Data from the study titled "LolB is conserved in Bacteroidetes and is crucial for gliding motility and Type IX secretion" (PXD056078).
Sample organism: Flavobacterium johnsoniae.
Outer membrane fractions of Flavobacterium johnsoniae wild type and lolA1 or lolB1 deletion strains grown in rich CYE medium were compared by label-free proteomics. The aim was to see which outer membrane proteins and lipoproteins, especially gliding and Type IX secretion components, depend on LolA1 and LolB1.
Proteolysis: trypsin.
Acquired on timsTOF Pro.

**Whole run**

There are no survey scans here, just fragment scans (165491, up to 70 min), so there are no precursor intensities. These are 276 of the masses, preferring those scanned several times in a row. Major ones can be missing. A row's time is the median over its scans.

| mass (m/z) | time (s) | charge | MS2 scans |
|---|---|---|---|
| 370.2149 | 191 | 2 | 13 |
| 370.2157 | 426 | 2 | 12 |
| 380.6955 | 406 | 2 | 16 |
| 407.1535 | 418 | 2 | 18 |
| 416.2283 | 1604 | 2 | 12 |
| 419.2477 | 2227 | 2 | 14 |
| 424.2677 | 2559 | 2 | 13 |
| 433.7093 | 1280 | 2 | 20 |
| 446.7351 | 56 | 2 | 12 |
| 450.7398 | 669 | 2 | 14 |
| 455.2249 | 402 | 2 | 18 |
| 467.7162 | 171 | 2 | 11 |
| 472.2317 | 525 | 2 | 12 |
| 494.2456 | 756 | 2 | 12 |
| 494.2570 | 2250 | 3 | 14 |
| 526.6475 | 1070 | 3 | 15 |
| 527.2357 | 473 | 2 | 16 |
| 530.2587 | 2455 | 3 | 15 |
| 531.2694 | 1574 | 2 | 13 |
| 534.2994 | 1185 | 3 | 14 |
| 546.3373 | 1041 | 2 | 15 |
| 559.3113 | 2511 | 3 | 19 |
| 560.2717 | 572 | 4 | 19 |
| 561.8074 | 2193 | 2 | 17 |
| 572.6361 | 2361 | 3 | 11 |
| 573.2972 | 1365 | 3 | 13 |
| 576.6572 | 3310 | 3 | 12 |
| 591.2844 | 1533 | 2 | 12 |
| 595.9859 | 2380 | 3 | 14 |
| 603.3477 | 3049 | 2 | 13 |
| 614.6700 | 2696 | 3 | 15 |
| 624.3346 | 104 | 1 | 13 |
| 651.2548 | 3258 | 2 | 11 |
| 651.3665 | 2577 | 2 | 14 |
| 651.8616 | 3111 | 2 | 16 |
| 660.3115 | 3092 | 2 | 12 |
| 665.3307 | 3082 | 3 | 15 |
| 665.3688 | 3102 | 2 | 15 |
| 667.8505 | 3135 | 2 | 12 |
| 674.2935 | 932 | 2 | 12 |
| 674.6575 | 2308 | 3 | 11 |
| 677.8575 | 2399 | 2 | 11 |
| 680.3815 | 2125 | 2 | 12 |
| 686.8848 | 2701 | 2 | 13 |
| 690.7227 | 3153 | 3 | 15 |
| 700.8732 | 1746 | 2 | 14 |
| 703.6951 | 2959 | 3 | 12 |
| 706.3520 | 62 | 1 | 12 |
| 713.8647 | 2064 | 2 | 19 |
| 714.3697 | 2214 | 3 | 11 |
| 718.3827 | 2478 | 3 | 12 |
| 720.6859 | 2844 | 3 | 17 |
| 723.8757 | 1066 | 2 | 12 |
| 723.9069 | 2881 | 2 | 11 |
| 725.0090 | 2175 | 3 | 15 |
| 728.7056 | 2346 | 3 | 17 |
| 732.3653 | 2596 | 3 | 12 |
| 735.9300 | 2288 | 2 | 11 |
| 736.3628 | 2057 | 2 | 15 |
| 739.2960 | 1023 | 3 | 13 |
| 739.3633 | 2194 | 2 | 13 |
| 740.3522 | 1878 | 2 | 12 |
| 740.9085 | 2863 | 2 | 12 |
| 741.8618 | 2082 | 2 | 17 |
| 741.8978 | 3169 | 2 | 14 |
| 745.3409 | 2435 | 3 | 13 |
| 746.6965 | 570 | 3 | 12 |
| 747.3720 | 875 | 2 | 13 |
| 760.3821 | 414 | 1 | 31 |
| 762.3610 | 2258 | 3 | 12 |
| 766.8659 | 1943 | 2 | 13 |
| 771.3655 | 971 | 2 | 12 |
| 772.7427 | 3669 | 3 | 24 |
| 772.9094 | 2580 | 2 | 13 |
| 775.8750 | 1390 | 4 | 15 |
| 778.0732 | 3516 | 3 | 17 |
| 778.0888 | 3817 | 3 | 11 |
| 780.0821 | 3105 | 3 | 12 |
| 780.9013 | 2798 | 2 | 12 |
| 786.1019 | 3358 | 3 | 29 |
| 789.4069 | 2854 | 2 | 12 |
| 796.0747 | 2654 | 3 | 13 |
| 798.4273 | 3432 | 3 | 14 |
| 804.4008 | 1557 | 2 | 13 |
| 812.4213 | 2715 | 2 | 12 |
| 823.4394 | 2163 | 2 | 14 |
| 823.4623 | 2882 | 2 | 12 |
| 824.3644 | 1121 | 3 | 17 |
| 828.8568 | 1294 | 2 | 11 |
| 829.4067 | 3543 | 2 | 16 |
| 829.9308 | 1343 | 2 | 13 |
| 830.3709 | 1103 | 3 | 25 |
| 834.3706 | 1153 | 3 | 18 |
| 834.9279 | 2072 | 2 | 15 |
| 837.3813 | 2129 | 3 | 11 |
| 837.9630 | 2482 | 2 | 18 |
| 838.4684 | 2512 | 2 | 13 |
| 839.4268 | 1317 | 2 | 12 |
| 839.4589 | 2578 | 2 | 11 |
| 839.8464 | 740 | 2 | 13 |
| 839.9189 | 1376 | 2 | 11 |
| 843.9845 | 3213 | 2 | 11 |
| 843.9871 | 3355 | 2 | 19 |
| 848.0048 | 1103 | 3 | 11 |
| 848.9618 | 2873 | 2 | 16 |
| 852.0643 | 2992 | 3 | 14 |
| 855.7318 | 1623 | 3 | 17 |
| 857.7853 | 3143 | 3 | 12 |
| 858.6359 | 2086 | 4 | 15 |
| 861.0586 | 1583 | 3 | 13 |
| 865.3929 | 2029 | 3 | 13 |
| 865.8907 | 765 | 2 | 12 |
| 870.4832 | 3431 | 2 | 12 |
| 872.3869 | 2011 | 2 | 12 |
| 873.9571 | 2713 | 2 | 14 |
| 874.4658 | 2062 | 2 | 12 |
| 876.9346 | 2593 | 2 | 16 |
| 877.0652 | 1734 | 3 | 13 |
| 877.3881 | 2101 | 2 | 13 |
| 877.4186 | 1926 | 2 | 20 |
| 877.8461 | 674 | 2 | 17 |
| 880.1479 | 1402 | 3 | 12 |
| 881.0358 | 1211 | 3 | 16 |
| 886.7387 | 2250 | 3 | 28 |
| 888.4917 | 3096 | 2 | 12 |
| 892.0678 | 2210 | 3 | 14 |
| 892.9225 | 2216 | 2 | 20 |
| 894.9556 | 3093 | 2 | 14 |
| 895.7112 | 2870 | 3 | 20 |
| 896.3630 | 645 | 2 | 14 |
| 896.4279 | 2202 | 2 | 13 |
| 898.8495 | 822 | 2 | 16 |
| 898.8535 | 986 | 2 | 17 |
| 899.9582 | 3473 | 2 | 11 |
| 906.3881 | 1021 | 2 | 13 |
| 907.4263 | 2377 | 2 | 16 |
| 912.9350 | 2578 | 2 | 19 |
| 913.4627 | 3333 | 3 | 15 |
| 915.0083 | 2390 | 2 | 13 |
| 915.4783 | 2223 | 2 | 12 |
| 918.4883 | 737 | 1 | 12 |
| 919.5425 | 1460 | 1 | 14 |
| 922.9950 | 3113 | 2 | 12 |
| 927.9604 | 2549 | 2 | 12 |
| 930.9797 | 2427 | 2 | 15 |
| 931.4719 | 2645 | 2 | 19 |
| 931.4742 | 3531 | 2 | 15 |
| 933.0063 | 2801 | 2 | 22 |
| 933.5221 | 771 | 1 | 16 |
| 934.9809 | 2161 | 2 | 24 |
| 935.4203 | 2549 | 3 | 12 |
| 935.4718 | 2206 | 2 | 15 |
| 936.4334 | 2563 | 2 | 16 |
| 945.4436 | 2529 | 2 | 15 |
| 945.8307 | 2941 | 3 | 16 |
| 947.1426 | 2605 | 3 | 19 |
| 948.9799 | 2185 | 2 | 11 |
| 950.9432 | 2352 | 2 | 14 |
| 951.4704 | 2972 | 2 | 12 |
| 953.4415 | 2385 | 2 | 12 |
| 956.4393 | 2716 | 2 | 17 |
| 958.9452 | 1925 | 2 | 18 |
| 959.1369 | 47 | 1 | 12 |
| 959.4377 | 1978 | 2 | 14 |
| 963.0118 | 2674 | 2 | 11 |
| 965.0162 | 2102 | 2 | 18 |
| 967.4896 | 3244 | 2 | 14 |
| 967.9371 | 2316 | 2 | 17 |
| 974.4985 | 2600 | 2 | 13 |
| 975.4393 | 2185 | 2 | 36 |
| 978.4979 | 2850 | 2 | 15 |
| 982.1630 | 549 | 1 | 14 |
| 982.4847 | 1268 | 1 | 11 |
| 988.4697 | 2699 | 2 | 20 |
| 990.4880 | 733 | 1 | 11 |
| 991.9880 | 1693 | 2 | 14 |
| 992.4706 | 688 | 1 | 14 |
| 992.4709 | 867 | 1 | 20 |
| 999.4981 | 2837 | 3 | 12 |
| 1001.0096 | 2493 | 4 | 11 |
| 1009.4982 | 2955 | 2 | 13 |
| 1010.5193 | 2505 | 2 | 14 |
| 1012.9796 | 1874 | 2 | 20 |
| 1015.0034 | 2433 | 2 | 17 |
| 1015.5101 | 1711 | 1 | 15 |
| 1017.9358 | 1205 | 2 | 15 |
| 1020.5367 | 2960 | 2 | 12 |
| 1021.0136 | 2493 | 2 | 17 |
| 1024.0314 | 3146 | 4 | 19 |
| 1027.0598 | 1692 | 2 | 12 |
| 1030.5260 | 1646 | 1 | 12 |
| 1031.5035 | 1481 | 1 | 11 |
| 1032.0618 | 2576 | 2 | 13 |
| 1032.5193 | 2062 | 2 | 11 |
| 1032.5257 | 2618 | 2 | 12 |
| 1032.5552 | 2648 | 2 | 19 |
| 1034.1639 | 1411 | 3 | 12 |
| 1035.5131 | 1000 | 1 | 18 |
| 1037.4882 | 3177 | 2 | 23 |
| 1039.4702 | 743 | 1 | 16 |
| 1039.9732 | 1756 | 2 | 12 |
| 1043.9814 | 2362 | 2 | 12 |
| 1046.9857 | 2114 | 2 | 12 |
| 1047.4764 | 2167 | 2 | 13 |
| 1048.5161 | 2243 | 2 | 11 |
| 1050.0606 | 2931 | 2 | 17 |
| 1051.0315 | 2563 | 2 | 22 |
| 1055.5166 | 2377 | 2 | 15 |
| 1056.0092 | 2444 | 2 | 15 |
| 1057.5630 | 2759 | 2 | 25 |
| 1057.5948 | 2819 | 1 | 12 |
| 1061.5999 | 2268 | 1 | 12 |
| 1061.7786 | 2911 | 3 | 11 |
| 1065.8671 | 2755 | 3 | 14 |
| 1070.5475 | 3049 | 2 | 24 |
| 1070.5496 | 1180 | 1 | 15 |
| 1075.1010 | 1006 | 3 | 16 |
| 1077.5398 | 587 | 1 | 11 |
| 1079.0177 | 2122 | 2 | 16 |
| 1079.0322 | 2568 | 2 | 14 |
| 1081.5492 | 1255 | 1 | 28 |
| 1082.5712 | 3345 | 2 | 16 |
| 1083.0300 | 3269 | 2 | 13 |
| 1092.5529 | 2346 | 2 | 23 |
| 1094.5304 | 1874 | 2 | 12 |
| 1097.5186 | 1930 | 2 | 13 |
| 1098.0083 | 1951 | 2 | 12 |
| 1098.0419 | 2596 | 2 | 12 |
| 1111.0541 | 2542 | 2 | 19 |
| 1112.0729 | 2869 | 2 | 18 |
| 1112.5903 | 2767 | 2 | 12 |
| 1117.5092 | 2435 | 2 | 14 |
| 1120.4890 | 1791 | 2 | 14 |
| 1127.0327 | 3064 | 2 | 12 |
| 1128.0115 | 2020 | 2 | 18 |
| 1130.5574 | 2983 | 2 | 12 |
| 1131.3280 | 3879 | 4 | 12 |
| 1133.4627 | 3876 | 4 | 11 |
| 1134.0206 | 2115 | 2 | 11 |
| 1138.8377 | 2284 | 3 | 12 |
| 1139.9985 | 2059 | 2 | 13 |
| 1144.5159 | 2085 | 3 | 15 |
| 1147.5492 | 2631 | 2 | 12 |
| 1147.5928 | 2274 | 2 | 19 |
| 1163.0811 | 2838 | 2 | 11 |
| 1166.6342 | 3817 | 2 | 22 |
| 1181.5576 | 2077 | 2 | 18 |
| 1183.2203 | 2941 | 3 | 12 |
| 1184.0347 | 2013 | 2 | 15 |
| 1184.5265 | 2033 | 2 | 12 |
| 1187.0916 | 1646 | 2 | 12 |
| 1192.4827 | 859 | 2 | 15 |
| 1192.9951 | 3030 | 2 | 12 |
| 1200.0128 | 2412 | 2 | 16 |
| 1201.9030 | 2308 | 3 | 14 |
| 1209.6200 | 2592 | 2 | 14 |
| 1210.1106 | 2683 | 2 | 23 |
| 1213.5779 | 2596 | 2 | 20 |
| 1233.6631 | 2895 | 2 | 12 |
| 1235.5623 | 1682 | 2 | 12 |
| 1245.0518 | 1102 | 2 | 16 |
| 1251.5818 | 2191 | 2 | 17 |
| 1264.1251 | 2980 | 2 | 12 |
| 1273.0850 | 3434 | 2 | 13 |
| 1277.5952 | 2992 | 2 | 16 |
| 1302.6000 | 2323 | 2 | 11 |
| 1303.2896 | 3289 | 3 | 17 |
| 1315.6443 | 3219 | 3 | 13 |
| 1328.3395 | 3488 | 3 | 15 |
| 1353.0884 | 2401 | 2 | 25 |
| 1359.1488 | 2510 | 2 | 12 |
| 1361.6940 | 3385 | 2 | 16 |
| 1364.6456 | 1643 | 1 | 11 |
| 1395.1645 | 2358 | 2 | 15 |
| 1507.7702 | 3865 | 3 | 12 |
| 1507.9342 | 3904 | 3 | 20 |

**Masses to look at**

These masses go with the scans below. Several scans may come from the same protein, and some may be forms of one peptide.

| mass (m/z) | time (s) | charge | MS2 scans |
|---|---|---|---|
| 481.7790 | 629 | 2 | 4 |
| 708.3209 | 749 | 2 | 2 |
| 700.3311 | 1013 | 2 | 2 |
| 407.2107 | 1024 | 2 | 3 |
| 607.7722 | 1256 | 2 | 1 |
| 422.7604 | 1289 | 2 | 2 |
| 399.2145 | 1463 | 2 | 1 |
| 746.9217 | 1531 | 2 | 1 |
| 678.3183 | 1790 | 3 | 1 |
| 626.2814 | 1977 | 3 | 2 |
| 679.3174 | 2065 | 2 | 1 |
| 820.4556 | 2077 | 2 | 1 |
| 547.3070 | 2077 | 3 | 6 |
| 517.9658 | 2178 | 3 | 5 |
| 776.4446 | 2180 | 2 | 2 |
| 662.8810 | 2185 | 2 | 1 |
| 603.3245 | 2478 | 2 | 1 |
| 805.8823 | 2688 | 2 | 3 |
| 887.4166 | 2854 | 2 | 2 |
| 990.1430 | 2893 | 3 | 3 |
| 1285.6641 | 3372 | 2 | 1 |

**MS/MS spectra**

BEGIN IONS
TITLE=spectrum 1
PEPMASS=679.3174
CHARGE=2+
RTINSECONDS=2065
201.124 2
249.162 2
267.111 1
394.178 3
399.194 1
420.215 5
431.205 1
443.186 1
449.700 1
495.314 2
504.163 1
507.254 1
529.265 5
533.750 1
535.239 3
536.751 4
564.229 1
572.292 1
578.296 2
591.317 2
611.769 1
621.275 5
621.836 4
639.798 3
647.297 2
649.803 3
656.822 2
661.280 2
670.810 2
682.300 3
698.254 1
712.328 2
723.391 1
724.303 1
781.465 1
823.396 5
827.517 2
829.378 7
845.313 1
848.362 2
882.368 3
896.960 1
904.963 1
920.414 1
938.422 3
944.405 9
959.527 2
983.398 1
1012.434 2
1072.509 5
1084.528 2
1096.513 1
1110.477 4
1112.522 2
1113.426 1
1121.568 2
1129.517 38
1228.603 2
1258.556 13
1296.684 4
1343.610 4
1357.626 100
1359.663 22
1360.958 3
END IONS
Ion assignments: y(4) at 420.215, y(5) +D at 535.239, y(6) +F at 682.300, y(7) +F at 829.378, y(8) +D at 944.405, y(9) +K at 1072.509, y(9)^2+ at 536.751, y(10) +G at 1129.517, y(11) +E at 1258.556, b(5) at 529.265, b(7) +FF at 823.396, b(8) +D at 938.422, b(10) +GD at 1110.477, y(11)-NH3^2+ at 621.275, b(8)-H2O at 920.414, a(2) at 201.124, prec-NH3^2+ at 670.810, prec at 1357.626
Rank 1: VEGKDFFDGDTK, secure

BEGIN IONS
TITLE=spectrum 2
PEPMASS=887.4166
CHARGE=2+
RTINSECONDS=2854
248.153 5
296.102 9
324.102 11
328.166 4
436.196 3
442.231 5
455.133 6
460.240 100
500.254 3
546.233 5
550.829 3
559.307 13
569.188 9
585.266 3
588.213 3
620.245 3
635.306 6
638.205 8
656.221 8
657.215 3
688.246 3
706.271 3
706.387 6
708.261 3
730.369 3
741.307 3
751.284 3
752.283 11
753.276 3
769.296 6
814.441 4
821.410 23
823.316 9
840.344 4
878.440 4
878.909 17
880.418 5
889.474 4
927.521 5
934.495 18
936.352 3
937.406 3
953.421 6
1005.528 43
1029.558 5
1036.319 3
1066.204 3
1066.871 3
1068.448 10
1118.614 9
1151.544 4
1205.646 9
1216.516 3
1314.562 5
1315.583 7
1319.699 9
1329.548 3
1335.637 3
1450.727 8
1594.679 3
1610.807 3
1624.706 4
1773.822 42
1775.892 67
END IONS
Ion assignments: y(4) at 460.240, y(5) +V at 559.307, y(6) +F at 706.387, y(7) +D at 821.410, y(8) +L at 934.495, y(9) +A at 1005.528, y(10) +I at 1118.614, y(11) +S at 1205.646, y(12) +N at 1319.699, y(13) +M at 1450.727, b(2) +YC(cam) at 324.102, b(3) +M at 455.133, b(4) +N at 569.188, b(5) +S at 656.221, b(6) +I at 769.296, b(7) +A at 840.344, b(8) +L at 953.421, b(9) +D at 1068.448, b(11) +FV at 1314.562, y(4)-H2O at 442.231, b(5)-H2O at 638.205, b(6)-H2O at 751.284, b(6)-NH3 at 752.283, b(7)-NH3 at 823.316, a(2) at 296.102, a(6) at 741.307, prec-NH3^2+ at 878.909, prec at 1773.822
Rank 1: YC(cam)MNSIALDFVPDTK, secure

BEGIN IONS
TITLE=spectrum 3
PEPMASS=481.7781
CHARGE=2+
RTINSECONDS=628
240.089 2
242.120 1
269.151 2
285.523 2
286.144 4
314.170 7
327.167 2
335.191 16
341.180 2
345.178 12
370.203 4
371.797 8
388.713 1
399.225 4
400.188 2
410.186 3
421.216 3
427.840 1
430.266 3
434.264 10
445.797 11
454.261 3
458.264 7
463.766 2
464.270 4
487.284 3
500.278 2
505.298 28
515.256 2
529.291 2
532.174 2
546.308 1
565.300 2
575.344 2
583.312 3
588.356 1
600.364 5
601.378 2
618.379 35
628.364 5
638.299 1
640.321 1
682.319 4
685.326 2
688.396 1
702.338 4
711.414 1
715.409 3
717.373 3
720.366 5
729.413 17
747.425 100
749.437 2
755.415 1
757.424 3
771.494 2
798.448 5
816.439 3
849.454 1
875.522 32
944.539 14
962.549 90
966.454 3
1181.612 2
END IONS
Ion assignments: y(3) +STK at 335.191, y(4) +V at 434.264, y(5) +A at 505.298, y(6) +I at 618.379, y(7) +E at 747.425, y(8) +K at 875.522, b(3) +SKE at 345.178, b(4) +I at 458.264, b(5) +A at 529.291, b(6) +V at 628.364, b(7) +S at 715.409, b(8) +T at 816.439, y(5)-H2O at 487.284, y(6)-H2O at 600.364, y(7)-H2O at 729.413, b(3)-H2O at 327.167, b(8)-H2O at 798.448, a(4) at 430.266, prec at 962.549, internal EIA at 314.170
Rank 1: SKEIAVSTK, secure

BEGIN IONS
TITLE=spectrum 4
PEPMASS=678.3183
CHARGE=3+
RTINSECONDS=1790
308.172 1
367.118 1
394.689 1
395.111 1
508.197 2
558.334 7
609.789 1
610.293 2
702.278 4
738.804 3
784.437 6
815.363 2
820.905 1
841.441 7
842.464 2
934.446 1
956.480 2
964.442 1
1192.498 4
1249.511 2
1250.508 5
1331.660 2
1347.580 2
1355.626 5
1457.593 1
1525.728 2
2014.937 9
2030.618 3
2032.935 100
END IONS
Ion assignments: y(5) at 558.334, y(7) +PE at 784.437, y(8) +G at 841.441, y(9) +D at 956.480, y(11)^2+ +FD at 609.789, y(12) +I at 1331.660, y(14) +GH at 1525.728, b(4) at 395.111, b(5) +L at 508.197, b(7) +GH at 702.278, b(8) +I at 815.363, b(11) +FDD at 1192.498, b(12) +G at 1249.511, b(14)-H2O at 1457.593, a(4) at 367.118, prec at 2032.935, internal GHL at 308.172, y(11)^2+ M+1 at 610.293
Rank 1: C(pyrocam)GGHLGHIFDDGPEPTGKR, outside chance

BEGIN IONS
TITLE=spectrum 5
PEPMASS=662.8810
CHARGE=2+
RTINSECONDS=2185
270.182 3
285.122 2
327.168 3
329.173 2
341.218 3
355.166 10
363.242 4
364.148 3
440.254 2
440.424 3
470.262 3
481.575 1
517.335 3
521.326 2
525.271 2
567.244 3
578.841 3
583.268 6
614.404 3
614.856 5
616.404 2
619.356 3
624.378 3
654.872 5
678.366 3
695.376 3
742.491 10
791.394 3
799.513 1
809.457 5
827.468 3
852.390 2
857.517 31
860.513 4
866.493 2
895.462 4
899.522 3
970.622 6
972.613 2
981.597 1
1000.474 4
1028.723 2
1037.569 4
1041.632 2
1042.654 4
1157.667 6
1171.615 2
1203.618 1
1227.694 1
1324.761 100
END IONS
Ion assignments: y(5) at 614.404, y(6) +K at 742.491, y(7) +D at 857.517, y(8) +I at 970.622, y(9) +A at 1041.632, y(9)^2+ at 521.326, y(10)^2+ +D at 578.841, y(11) +A at 1227.694, b(4) at 355.166, b(6) +ID at 583.268, b(10) at 1037.569, y(6)-NH3^2+ at 363.242, a(4) at 327.168, prec at 1324.761, internal QVL at 341.218
Rank 1: PADAIDKVQVLR, secure

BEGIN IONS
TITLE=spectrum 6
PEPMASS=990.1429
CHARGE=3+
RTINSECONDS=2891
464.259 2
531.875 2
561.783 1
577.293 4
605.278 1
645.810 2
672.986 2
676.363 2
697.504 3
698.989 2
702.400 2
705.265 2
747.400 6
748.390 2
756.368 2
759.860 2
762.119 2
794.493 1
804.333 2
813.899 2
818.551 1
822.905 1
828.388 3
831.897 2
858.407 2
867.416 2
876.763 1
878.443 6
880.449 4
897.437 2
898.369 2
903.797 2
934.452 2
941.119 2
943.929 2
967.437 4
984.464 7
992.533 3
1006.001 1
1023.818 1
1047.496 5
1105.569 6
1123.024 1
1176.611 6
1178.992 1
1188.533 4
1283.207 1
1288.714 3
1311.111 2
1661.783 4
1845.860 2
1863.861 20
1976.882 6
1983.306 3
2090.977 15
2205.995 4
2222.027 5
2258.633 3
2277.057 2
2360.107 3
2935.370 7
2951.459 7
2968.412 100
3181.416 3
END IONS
Ion assignments: y(5) at 577.293, y(6) +V at 676.363, y(7) +A at 747.400, y(8) +M at 878.443, y(10) +NI at 1105.569, y(11) +A at 1176.611, y(25)^3+ at 941.119, b(14) at 1661.783, b(16) +MA at 1863.861, b(18) +NI at 2090.977, b(19) +M at 2222.027, y(12)-NH3^2+ at 645.810, b(16)-H2O at 1845.860, prec-NH3^3+ at 984.464, prec at 2968.412
Rank 1: FDGFIQDEQKNPLEMANIMAVNNTTK, probable

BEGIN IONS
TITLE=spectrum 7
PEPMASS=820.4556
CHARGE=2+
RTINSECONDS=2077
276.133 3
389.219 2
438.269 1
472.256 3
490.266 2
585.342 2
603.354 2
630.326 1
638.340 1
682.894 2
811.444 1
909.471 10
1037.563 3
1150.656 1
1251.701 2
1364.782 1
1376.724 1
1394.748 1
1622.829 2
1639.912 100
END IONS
Ion assignments: y(8) at 909.471, y(9) +K at 1037.563, y(10) +L at 1150.656, y(11) +T at 1251.701, y(12) +L at 1364.782, y(12)^2+ at 682.894, b(2) +FQ at 276.133, b(3) +L at 389.219, b(4) +T at 490.266, b(5) +L at 603.354, b(12) at 1394.748, b(4)-H2O at 472.256, b(5)-H2O at 585.342, b(11)-H2O^2+ at 638.340, b(12)-H2O at 1376.724, prec-H2O^2+ at 811.444, prec at 1639.912
Rank 1: FQLTLKPNTSYTVK, probable

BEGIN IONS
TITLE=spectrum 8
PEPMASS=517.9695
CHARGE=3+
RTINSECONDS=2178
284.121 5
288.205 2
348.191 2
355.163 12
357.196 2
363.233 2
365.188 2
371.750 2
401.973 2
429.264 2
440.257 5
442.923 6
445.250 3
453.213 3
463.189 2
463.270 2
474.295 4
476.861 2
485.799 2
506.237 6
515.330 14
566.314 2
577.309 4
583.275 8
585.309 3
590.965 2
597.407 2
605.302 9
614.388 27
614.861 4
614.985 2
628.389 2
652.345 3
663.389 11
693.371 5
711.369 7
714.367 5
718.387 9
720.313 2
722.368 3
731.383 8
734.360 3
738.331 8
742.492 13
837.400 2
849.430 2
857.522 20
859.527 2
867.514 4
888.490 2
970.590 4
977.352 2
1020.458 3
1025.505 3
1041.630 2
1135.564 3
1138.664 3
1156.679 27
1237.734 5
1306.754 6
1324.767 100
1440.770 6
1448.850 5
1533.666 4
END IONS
Relative to scan 5, the neutral mass is about 227.14 Da heavier. The peaks in common include scan 5's y(6), y(7) and y(9).
Ion assignments: y(2) +LR at 288.205, y(4) +QV at 515.330, y(5) +V at 614.388, y(6) +K at 742.492, y(6)^2+ at 371.750, y(7) +D at 857.522, y(7)^2+ at 429.264, y(8) +I at 970.590, y(8)^2+ at 485.799, y(9) +A at 1041.630, y(10) +D at 1156.679, y(12) +PA at 1324.767, y(6)-NH3^2+ at 363.233, y(10)-H2O at 1138.664, y(12)-H2O at 1306.754, internal PADA at 355.163, internal PADAID at 583.275
Rank 1: NIPADAIDKVQVLR, secure
Likely co-fragmented peptide: YRADVLVEDFAEK/3 at m/z 518.93, with b(4) at 506.237, b(5) at 605.302, b(6) at 718.387, y(6) at 738.331, y(7) at 837.400

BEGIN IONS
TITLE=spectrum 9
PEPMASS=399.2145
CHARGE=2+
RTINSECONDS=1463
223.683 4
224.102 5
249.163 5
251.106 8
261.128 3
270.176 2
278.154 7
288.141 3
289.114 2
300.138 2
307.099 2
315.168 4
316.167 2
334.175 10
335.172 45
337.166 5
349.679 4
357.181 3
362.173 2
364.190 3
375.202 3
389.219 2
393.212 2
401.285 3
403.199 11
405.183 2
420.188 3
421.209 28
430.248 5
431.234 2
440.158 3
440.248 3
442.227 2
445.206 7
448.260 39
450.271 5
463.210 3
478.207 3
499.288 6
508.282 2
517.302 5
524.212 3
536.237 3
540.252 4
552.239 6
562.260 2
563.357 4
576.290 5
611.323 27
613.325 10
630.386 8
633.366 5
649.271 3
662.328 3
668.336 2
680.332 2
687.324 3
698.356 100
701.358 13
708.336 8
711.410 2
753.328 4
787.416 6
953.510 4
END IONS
Ion assignments: y(2) +MK at 278.154, y(3) +G at 335.172, y(4) +L at 448.260, y(5) +Y at 611.323, y(6) +S at 698.356, y(6)^2+ at 349.679, y(2)-NH3 at 261.128, y(4)-H2O at 430.248, y(4)-NH3 at 431.234, internal YLG at 334.175, internal SYL at 364.190, internal SYLG at 421.209
Rank 1: VSYLGMK, secure

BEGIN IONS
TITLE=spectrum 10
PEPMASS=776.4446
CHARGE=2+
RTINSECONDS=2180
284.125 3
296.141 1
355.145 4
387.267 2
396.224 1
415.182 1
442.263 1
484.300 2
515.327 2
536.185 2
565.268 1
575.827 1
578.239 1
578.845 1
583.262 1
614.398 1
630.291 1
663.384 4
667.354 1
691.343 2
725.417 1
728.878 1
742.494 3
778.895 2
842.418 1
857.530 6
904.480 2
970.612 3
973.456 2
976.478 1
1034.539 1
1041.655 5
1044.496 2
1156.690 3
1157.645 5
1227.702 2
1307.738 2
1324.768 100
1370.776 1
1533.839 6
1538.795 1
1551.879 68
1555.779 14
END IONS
Same neutral mass as scan 8, in a different charge state and at about the same time. Shared peaks include scan 8's y(4), y(5), y(6), y(7), y(8), y(10) and y(12).
Ion assignments: y(3) +VLR at 387.267, y(4) +Q at 515.327, y(5) +V at 614.398, y(6) +K at 742.494, y(7) +D at 857.530, y(8) +I at 970.612, y(9) +A at 1041.655, y(10) +D at 1156.690, y(10)^2+ at 578.845, y(11) +A at 1227.702, y(12) +P at 1324.768, b(4) at 396.224, y(12)-NH3 at 1307.738, b(6)-NH3 at 565.268, internal PAD at 284.125, internal DAID at 415.182
Rank 1: NIPADAIDKVQVLR, secure

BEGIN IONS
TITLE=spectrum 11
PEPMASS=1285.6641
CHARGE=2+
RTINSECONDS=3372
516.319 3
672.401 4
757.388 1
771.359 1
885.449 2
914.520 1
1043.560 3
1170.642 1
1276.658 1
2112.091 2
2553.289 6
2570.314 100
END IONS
Ion assignments: y(4) at 516.319, y(6) +GV at 672.401, y(8) +LE at 914.520, y(9) +E at 1043.560, b(7) at 771.359, prec-H2O^2+ at 1276.658, prec at 2570.314
Rank 1: TENIAQNIVMDGAGIELEGVEIVR, uncertain

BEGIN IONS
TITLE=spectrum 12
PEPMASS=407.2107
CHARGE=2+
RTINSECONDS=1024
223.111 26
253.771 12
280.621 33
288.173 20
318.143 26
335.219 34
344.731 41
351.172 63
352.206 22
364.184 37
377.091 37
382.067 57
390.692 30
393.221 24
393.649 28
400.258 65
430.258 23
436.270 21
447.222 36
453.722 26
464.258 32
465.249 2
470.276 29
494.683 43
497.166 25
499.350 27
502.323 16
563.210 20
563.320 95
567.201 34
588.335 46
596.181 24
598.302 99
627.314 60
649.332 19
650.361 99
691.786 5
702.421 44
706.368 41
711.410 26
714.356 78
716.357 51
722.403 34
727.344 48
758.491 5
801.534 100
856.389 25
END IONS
Compared with scan 9, the neutral mass is about 15.99 Da heavier. Moved by the same mass: scan 9's y(3) to 351.172, y(4) to 464.258, y(5) to 627.314, y(6) to 714.356.
Ion assignments: y(3) +GM(ox)K at 351.172, y(4) +L at 464.258, y(5) +Y at 627.314, y(6) +S at 714.356, y(4)-CH4SO at 400.258, y(4)-NH3 at 447.222, y(5)-CH4SO at 563.320
Rank 1: VSYLGM(ox)K, secure

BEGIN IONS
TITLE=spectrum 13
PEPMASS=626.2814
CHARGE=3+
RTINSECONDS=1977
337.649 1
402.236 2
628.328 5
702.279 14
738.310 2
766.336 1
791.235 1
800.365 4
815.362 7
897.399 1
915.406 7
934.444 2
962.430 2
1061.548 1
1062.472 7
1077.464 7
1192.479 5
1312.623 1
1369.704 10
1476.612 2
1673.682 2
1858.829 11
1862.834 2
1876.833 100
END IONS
Ion assignments: y(4) at 402.236, y(6) +PE at 628.328, y(8) +DG at 800.365, y(9) +D at 915.406, y(10) +F at 1062.472, y(12) +HI at 1312.623, b(7) at 702.279, b(8) +I at 815.362, b(9) +F at 962.430, b(10) +D at 1077.464, b(11) +D at 1192.479, b(14)^2+ +GPE at 738.310, b(16) +PT at 1673.682, y(9)-H2O at 897.399, prec at 1876.833
Rank 1: C(pyrocam)GGHLGHIFDDGPEPTGK, favoured

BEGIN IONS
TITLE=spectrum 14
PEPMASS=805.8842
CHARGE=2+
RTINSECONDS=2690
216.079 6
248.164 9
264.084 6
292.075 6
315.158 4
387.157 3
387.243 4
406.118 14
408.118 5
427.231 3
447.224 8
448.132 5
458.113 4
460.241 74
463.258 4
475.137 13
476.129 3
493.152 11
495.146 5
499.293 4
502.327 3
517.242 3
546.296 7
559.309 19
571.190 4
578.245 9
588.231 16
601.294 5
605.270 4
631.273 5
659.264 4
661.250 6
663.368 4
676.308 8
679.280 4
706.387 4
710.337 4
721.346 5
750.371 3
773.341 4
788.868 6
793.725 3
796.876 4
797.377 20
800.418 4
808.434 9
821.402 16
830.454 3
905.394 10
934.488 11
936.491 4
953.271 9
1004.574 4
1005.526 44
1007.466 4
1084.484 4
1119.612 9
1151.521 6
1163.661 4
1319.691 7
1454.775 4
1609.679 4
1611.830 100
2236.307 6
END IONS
Compared with scan 2, this peptide measures about 163.06 Da lighter. Recurring here: scan 2's y(4), y(5), y(6), y(7), y(8), y(9) and y(12). Shifted by that mass: scan 2's b(3) to 292.075 (b(2) here), b(4) to 406.118 (b(3) here), b(5) to 493.152 (b(4) here), b(9) to 905.394 (b(8) here), b(11) to 1151.521 (b(10) here).
Ion assignments: y(2) +TK at 248.164, y(4) +PD at 460.241, y(5) +V at 559.309, y(6) +F at 706.387, y(7) +D at 821.402, y(8) +L at 934.488, y(9) +A at 1005.526, y(12) +NSI at 1319.691, b(2) +C(cam)M at 292.075, b(3) +N at 406.118, b(4) +S at 493.152, b(8) at 905.394, b(10) +FV at 1151.521, b(4)-H2O at 475.137, b(4)-NH3 at 476.129, b(5)-H2O at 588.231, b(6)-H2O at 659.264, b(7)-NH3 at 773.341, a(2) at 264.084, prec-H2O^2+ at 796.876, prec-NH3^2+ at 797.377, internal ALDF at 447.224
Rank 1: C(cam)MNSIALDFVPDTK, secure

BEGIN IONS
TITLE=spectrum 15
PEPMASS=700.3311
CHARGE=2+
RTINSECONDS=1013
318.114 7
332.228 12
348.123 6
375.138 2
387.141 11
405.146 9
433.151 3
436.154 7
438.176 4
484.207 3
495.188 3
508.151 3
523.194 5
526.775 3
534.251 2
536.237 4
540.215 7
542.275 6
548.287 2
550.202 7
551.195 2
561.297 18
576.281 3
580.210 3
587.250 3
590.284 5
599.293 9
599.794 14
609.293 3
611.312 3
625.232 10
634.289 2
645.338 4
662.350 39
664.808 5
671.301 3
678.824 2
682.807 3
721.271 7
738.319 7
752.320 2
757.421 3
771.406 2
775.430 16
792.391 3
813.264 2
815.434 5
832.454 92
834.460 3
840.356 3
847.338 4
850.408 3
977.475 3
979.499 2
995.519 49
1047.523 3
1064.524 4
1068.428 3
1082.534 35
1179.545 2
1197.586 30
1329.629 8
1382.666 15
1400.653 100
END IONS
Ion assignments: y(3) +KGK at 332.228, y(5) +ND at 561.297, y(6) +T at 662.350, y(7) +I at 775.430, y(8) +G at 832.454, y(9) +Y at 995.519, y(10) +S at 1082.534, y(11) +D at 1197.586, y(11)^2+ at 599.293, y(12)^2+ +M at 664.808, b(3) +AMD at 318.114, b(4) +S at 405.146, b(6) +YG at 625.232, b(7) +I at 738.319, b(10) +TND at 1068.428, y(7)-H2O at 757.421, y(8)-NH3 at 815.434, y(10)-H2O at 1064.524, y(11)-H2O at 1179.545, y(11)-H2O^2+ at 590.284, b(4)-H2O at 387.141, b(5)-H2O at 550.202
Rank 1: AMDSYGITNDKGK, secure

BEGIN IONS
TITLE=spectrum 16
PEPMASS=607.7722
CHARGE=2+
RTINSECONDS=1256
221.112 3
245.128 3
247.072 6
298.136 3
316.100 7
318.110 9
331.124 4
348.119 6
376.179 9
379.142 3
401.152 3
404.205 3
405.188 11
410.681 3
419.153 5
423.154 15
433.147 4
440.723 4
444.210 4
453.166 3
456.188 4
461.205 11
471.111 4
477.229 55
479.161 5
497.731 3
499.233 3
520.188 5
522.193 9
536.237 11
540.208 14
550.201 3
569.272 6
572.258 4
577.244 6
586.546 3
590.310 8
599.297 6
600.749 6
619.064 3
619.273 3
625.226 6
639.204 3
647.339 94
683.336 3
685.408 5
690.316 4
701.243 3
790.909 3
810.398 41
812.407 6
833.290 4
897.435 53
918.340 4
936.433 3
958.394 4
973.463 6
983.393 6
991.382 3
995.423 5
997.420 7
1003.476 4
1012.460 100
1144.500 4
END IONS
Compared with scan 15, the neutral mass is about 185.12 Da lighter. The peaks in common include that scan's b(3) and b(6). Shifted by that mass: scan 15's y(5) to 376.179 (y(3) here), y(6) to 477.229 (y(4) here), y(7) to 590.310 (y(5) here), y(8) to 647.339 (y(6) here), y(9) to 810.398 (y(7) here).
Ion assignments: y(3) +NDK at 376.179, y(4) +T at 477.229, y(5) +I at 590.310, y(6) +G at 647.339, y(7) +Y at 810.398, y(8) +S at 897.435, y(9) +D at 1012.460, y(10)^2+ +M at 572.258, b(3) +AMD at 318.110, b(6) +SYG at 625.226, y(9)-NH3 at 995.423, y(9)-H2O^2+ at 497.731, b(5)-H2O at 550.201, internal MD at 247.072, internal TND at 331.124, internal ITND at 444.210
Rank 1: AMDSYGITNDK, secure

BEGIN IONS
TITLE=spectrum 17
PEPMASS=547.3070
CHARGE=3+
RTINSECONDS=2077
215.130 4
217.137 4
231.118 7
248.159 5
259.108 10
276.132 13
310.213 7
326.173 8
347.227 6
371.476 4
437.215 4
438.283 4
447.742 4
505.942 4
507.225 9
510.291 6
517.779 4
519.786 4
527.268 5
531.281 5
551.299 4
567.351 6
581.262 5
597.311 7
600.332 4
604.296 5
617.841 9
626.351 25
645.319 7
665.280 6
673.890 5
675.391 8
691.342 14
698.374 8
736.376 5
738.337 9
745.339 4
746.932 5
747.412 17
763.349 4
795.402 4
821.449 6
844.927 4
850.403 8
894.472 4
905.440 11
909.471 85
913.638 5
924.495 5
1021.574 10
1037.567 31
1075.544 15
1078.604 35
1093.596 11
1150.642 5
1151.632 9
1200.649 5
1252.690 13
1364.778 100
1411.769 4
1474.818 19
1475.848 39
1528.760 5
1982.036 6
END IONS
Same neutral mass as scan 7, at another charge and at about the same time. The peaks in common include scan 7's b(2), y(8), y(9), y(10) and y(12).
Ion assignments: y(3) +TVK at 347.227, y(4) +Y at 510.291, y(6) +TS at 698.374, y(8) +PN at 909.471, y(9) +K at 1037.567, y(10) +L at 1150.642, y(11)^2+ +T at 626.351, y(12) +L at 1364.778, y(13)^2+ +Q at 746.932, b(2) +FQ at 276.132, b(13)^2+ at 747.412, y(7)-NH3 at 795.402, y(11)-NH3^2+ at 617.841, y(12)-H2O^2+ at 673.890, y(13)-H2O at 1474.818, b(2)-NH3 at 259.108
Rank 1: FQLTLKPNTSYTVK, secure

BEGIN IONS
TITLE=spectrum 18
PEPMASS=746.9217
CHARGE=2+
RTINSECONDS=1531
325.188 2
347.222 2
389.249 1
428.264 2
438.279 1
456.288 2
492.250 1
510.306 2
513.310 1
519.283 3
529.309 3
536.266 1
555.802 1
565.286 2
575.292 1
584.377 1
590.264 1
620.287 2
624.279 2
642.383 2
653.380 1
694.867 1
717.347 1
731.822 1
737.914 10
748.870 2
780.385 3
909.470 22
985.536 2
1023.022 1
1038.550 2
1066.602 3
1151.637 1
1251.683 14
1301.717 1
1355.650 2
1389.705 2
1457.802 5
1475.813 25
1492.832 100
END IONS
Relative to scan 7, this peptide measures about 147.07 Da lighter. Recurring here: that scan's y(8) and y(11). Moved by the same mass: that scan's b(5) to 456.288 (b(4) here).
Ion assignments: y(3) +TVK at 347.222, y(8) at 909.470, y(9)^2+ +K at 519.283, y(11) +TL at 1251.683, b(4) at 456.288, b(5) +K at 584.377, b(3)-H2O at 325.188, b(4)-H2O at 438.279, prec-H2O^2+ at 737.914, prec at 1492.832
Rank 1: QLTLKPNTSYTVK, uncertain

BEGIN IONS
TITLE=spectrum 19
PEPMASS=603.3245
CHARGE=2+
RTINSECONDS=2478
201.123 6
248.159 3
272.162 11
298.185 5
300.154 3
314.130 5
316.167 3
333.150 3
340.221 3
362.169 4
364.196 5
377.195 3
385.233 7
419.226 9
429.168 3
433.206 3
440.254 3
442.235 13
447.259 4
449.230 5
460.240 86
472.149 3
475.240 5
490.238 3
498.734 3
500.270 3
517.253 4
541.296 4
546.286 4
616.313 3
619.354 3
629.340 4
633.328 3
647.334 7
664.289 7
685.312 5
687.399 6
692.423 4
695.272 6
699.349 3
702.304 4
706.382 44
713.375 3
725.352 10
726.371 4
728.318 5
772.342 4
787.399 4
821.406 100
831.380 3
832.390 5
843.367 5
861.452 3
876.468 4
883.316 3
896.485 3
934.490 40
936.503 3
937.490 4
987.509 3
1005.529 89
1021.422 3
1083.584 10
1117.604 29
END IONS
Relative to scan 14, the neutral mass is about 405.12 Da lighter. Shared peaks include that scan's y(2), y(4), y(6), y(7), y(8) and y(9). Shifted by that mass: that scan's b(8) to 500.270 (b(5) here).
Ion assignments: y(2) +TK at 248.159, y(4) +PD at 460.240, y(6) +FV at 706.382, y(7) +D at 821.406, y(8) +L at 934.490, y(9) +A at 1005.529, b(2) +SI at 201.123, b(3) +A at 272.162, b(5) +LD at 500.270, b(6) +F at 647.334, y(4)-H2O at 442.235, y(5)-H2O at 541.296, y(9)-H2O at 987.509, b(6)-H2O at 629.340, internal ALD at 300.154, internal DFV at 362.169
Rank 1: SIALDFVPDTK, secure

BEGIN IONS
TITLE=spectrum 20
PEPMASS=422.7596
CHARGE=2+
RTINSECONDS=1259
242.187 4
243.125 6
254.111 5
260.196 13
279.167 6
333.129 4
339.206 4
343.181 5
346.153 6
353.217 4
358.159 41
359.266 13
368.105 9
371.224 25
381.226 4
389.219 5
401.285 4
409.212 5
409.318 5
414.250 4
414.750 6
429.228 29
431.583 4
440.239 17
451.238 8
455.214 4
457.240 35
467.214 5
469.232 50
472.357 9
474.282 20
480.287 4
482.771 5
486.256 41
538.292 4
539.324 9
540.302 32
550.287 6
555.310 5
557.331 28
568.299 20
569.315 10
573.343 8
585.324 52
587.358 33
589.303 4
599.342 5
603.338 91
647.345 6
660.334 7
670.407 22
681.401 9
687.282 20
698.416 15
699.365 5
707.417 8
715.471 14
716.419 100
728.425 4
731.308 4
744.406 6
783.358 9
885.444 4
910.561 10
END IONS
Ion assignments: y(2) +LK at 260.196, y(3) +V at 359.266, y(5) +ED at 603.338, y(6) +L at 716.419, b(2) +KL at 242.187, b(3) +E at 371.224, b(4) +D at 486.256, b(5) +V at 585.324, b(6) +L at 698.416, b(3)-H2O at 353.217, b(4)-NH3 at 469.232, b(5)-NH3 at 568.299, a(5) at 557.331, prec-NH3^2+ at 414.250, internal LED at 358.159
Rank 1: KLEDVLK, probable

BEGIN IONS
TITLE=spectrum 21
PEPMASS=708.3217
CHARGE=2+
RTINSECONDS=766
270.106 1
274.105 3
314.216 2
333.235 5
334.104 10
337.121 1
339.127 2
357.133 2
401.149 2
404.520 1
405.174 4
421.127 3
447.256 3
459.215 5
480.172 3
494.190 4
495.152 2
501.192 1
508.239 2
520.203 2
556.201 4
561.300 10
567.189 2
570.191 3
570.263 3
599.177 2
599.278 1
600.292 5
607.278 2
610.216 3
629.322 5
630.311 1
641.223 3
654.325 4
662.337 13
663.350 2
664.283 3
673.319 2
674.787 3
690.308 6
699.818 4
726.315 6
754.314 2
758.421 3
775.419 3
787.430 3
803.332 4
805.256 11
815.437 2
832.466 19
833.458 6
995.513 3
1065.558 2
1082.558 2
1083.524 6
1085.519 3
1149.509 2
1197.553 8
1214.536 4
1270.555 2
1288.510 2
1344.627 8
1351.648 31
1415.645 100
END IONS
Compared with scan 15, this peptide measures about 15.98 Da heavier. Recurring here: scan 15's y(5), y(6), y(7), y(8), y(9) and y(10). Shifted by that mass: that scan's b(3) to 334.104, b(6) to 641.223, b(7) to 754.314.
Ion assignments: y(4) at 447.256, y(5) +N at 561.300, y(6) +T at 662.337, y(7) +I at 775.419, y(8) +G at 832.466, y(9) +Y at 995.513, y(10) +S at 1082.558, y(11) +D at 1197.553, y(12) +M(ox) at 1344.627, b(3) +AM(ox)D at 334.104, b(6) +SYG at 641.223, b(7) +I at 754.314, y(3)-H2O at 314.216, y(8)-NH3 at 815.437, y(12)-NH3^2+ at 664.283, b(3)-CH4SO at 270.106, b(5)-CH4SO at 520.203, b(7)-CH4SO at 690.308, a(7) at 726.315, prec-NH3^2+ at 699.818, prec at 1415.645
Rank 1: AM(ox)DSYGITNDKGK, probable

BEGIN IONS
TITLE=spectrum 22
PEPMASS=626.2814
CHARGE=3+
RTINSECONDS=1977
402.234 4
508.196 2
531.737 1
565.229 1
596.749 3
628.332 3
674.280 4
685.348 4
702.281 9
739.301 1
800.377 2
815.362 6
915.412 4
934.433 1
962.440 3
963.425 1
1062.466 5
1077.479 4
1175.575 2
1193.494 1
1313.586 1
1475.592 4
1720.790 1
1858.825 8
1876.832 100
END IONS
Ion assignments: y(4) at 402.234, y(6) +PE at 628.332, y(7) +G at 685.348, y(8) +D at 800.377, y(9) +D at 915.412, y(10) +F at 1062.466, y(10)^2+ at 531.737, y(11) +I at 1175.575, b(5) at 508.196, b(6) +G at 565.229, b(7) +H at 702.281, b(8) +I at 815.362, b(9) +F at 962.440, b(11)^2+ +DD at 596.749, b(14) +GPE at 1475.592, a(7) at 674.280, a(9) at 934.433, prec at 1876.832
Rank 1: C(pyrocam)GGHLGHIFDDGPEPTGK, favoured

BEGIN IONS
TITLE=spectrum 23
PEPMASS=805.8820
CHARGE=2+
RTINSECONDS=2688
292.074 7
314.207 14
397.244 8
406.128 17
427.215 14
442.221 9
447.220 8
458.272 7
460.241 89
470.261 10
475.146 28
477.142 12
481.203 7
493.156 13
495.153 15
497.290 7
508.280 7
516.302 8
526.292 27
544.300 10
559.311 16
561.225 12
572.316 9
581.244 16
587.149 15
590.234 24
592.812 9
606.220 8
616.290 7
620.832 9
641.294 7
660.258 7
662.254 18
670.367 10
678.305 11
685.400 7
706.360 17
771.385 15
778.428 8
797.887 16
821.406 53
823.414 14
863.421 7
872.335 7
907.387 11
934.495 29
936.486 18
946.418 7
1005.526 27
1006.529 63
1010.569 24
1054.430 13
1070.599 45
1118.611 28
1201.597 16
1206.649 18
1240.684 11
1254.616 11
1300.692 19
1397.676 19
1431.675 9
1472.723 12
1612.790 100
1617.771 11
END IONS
Same precursor as scan 14 and at about the same time. Recurring here: scan 14's b(3), b(4), y(4), y(5), y(7), y(8) and y(9).
Ion assignments: y(4) at 460.241, y(5) +V at 559.311, y(7) +DF at 821.406, y(8) +L at 934.495, y(9) +A at 1005.526, y(10) +I at 1118.611, b(3) +C(cam)MN at 406.128, b(4) +S at 493.156, b(4)-H2O at 475.146, b(6)-NH3 at 660.258
Rank 1: C(cam)MNSIALDFVPDTK, secure

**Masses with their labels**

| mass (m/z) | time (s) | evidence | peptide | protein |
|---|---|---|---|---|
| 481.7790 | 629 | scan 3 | SKEIAVSTK | Hypothetical lipoprotein (A5FJV5) |
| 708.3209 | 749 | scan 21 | AM(ox)DSYGITNDKGK | Hypothetical lipoprotein (A5FJV5) |
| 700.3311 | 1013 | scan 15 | AMDSYGITNDKGK | Hypothetical lipoprotein (A5FJV5) |
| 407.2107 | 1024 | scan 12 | VSYLGM(ox)K | Hypothetical lipoprotein (A5FJV5) |
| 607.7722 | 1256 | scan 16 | AMDSYGITNDK | Hypothetical lipoprotein (A5FJV5) |
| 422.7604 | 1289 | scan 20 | KLEDVLK | Hypothetical lipoprotein (A5FJV5) |
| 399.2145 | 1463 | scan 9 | VSYLGMK | Hypothetical lipoprotein (A5FJV5) |
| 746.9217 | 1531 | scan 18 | QLTLKPNTSYTVK (uncertain) | Hypothetical lipoprotein (A5FJV5), if the peptide is right |
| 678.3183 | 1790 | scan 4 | C(pyrocam)GGHLGHIFDDGPEPTGKR (only a guess) | peptide-methionine (R)-S-oxide reductase (A5FNB1), if the peptide is right |
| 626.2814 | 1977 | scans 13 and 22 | C(pyrocam)GGHLGHIFDDGPEPTGK (uncertain) | peptide-methionine (R)-S-oxide reductase (A5FNB1), if the peptide is right |
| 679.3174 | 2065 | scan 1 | VEGKDFFDGDTK | Hypothetical lipoprotein (A5FJV5) |
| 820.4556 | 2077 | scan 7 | FQLTLKPNTSYTVK | Hypothetical lipoprotein (A5FJV5) |
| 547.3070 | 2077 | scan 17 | FQLTLKPNTSYTVK | Hypothetical lipoprotein (A5FJV5) |
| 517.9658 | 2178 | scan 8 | NIPADAIDKVQVLR | Hypothetical lipoprotein (A5FJV5) |
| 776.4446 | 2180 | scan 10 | NIPADAIDKVQVLR | Hypothetical lipoprotein (A5FJV5) |
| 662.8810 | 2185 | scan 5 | PADAIDKVQVLR | Hypothetical lipoprotein (A5FJV5) |
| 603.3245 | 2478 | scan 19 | SIALDFVPDTK | peptide-methionine (R)-S-oxide reductase (A5FNB1) |
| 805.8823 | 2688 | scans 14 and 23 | C(cam)MNSIALDFVPDTK | peptide-methionine (R)-S-oxide reductase (A5FNB1) |
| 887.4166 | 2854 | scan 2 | YC(cam)MNSIALDFVPDTK | peptide-methionine (R)-S-oxide reductase (A5FNB1) |
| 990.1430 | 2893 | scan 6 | FDGFIQDEQKNPLEMANIMAVNNTTK | Hypothetical lipoprotein (A5FJV5) |
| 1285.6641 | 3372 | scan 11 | TENIAQNIVMDGAGIELEGVEIVR (uncertain) | Hypothetical lipoprotein (A5FJV5), if the peptide is right |

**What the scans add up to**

- Scans 1, 3, 5, 6, 7, 8, 9, 10, 12, 15, 16, 17, 20 and 21: 10 peptides of Hypothetical lipoprotein (Fjoh_1485, A5FJV5). These scans cover residues 23-91, 140-146, 171-182 and 187-200 of its 895 residues. Scans 11 and 18 may belong here too.
- Scans 2, 14, 19 and 23: 3 peptides of peptide-methionine (R)-S-oxide reductase (Fjoh_0270, A5FNB1). These scans cover residues 170-184 of its 184 residues. Scans 4, 13 and 22 may belong here too.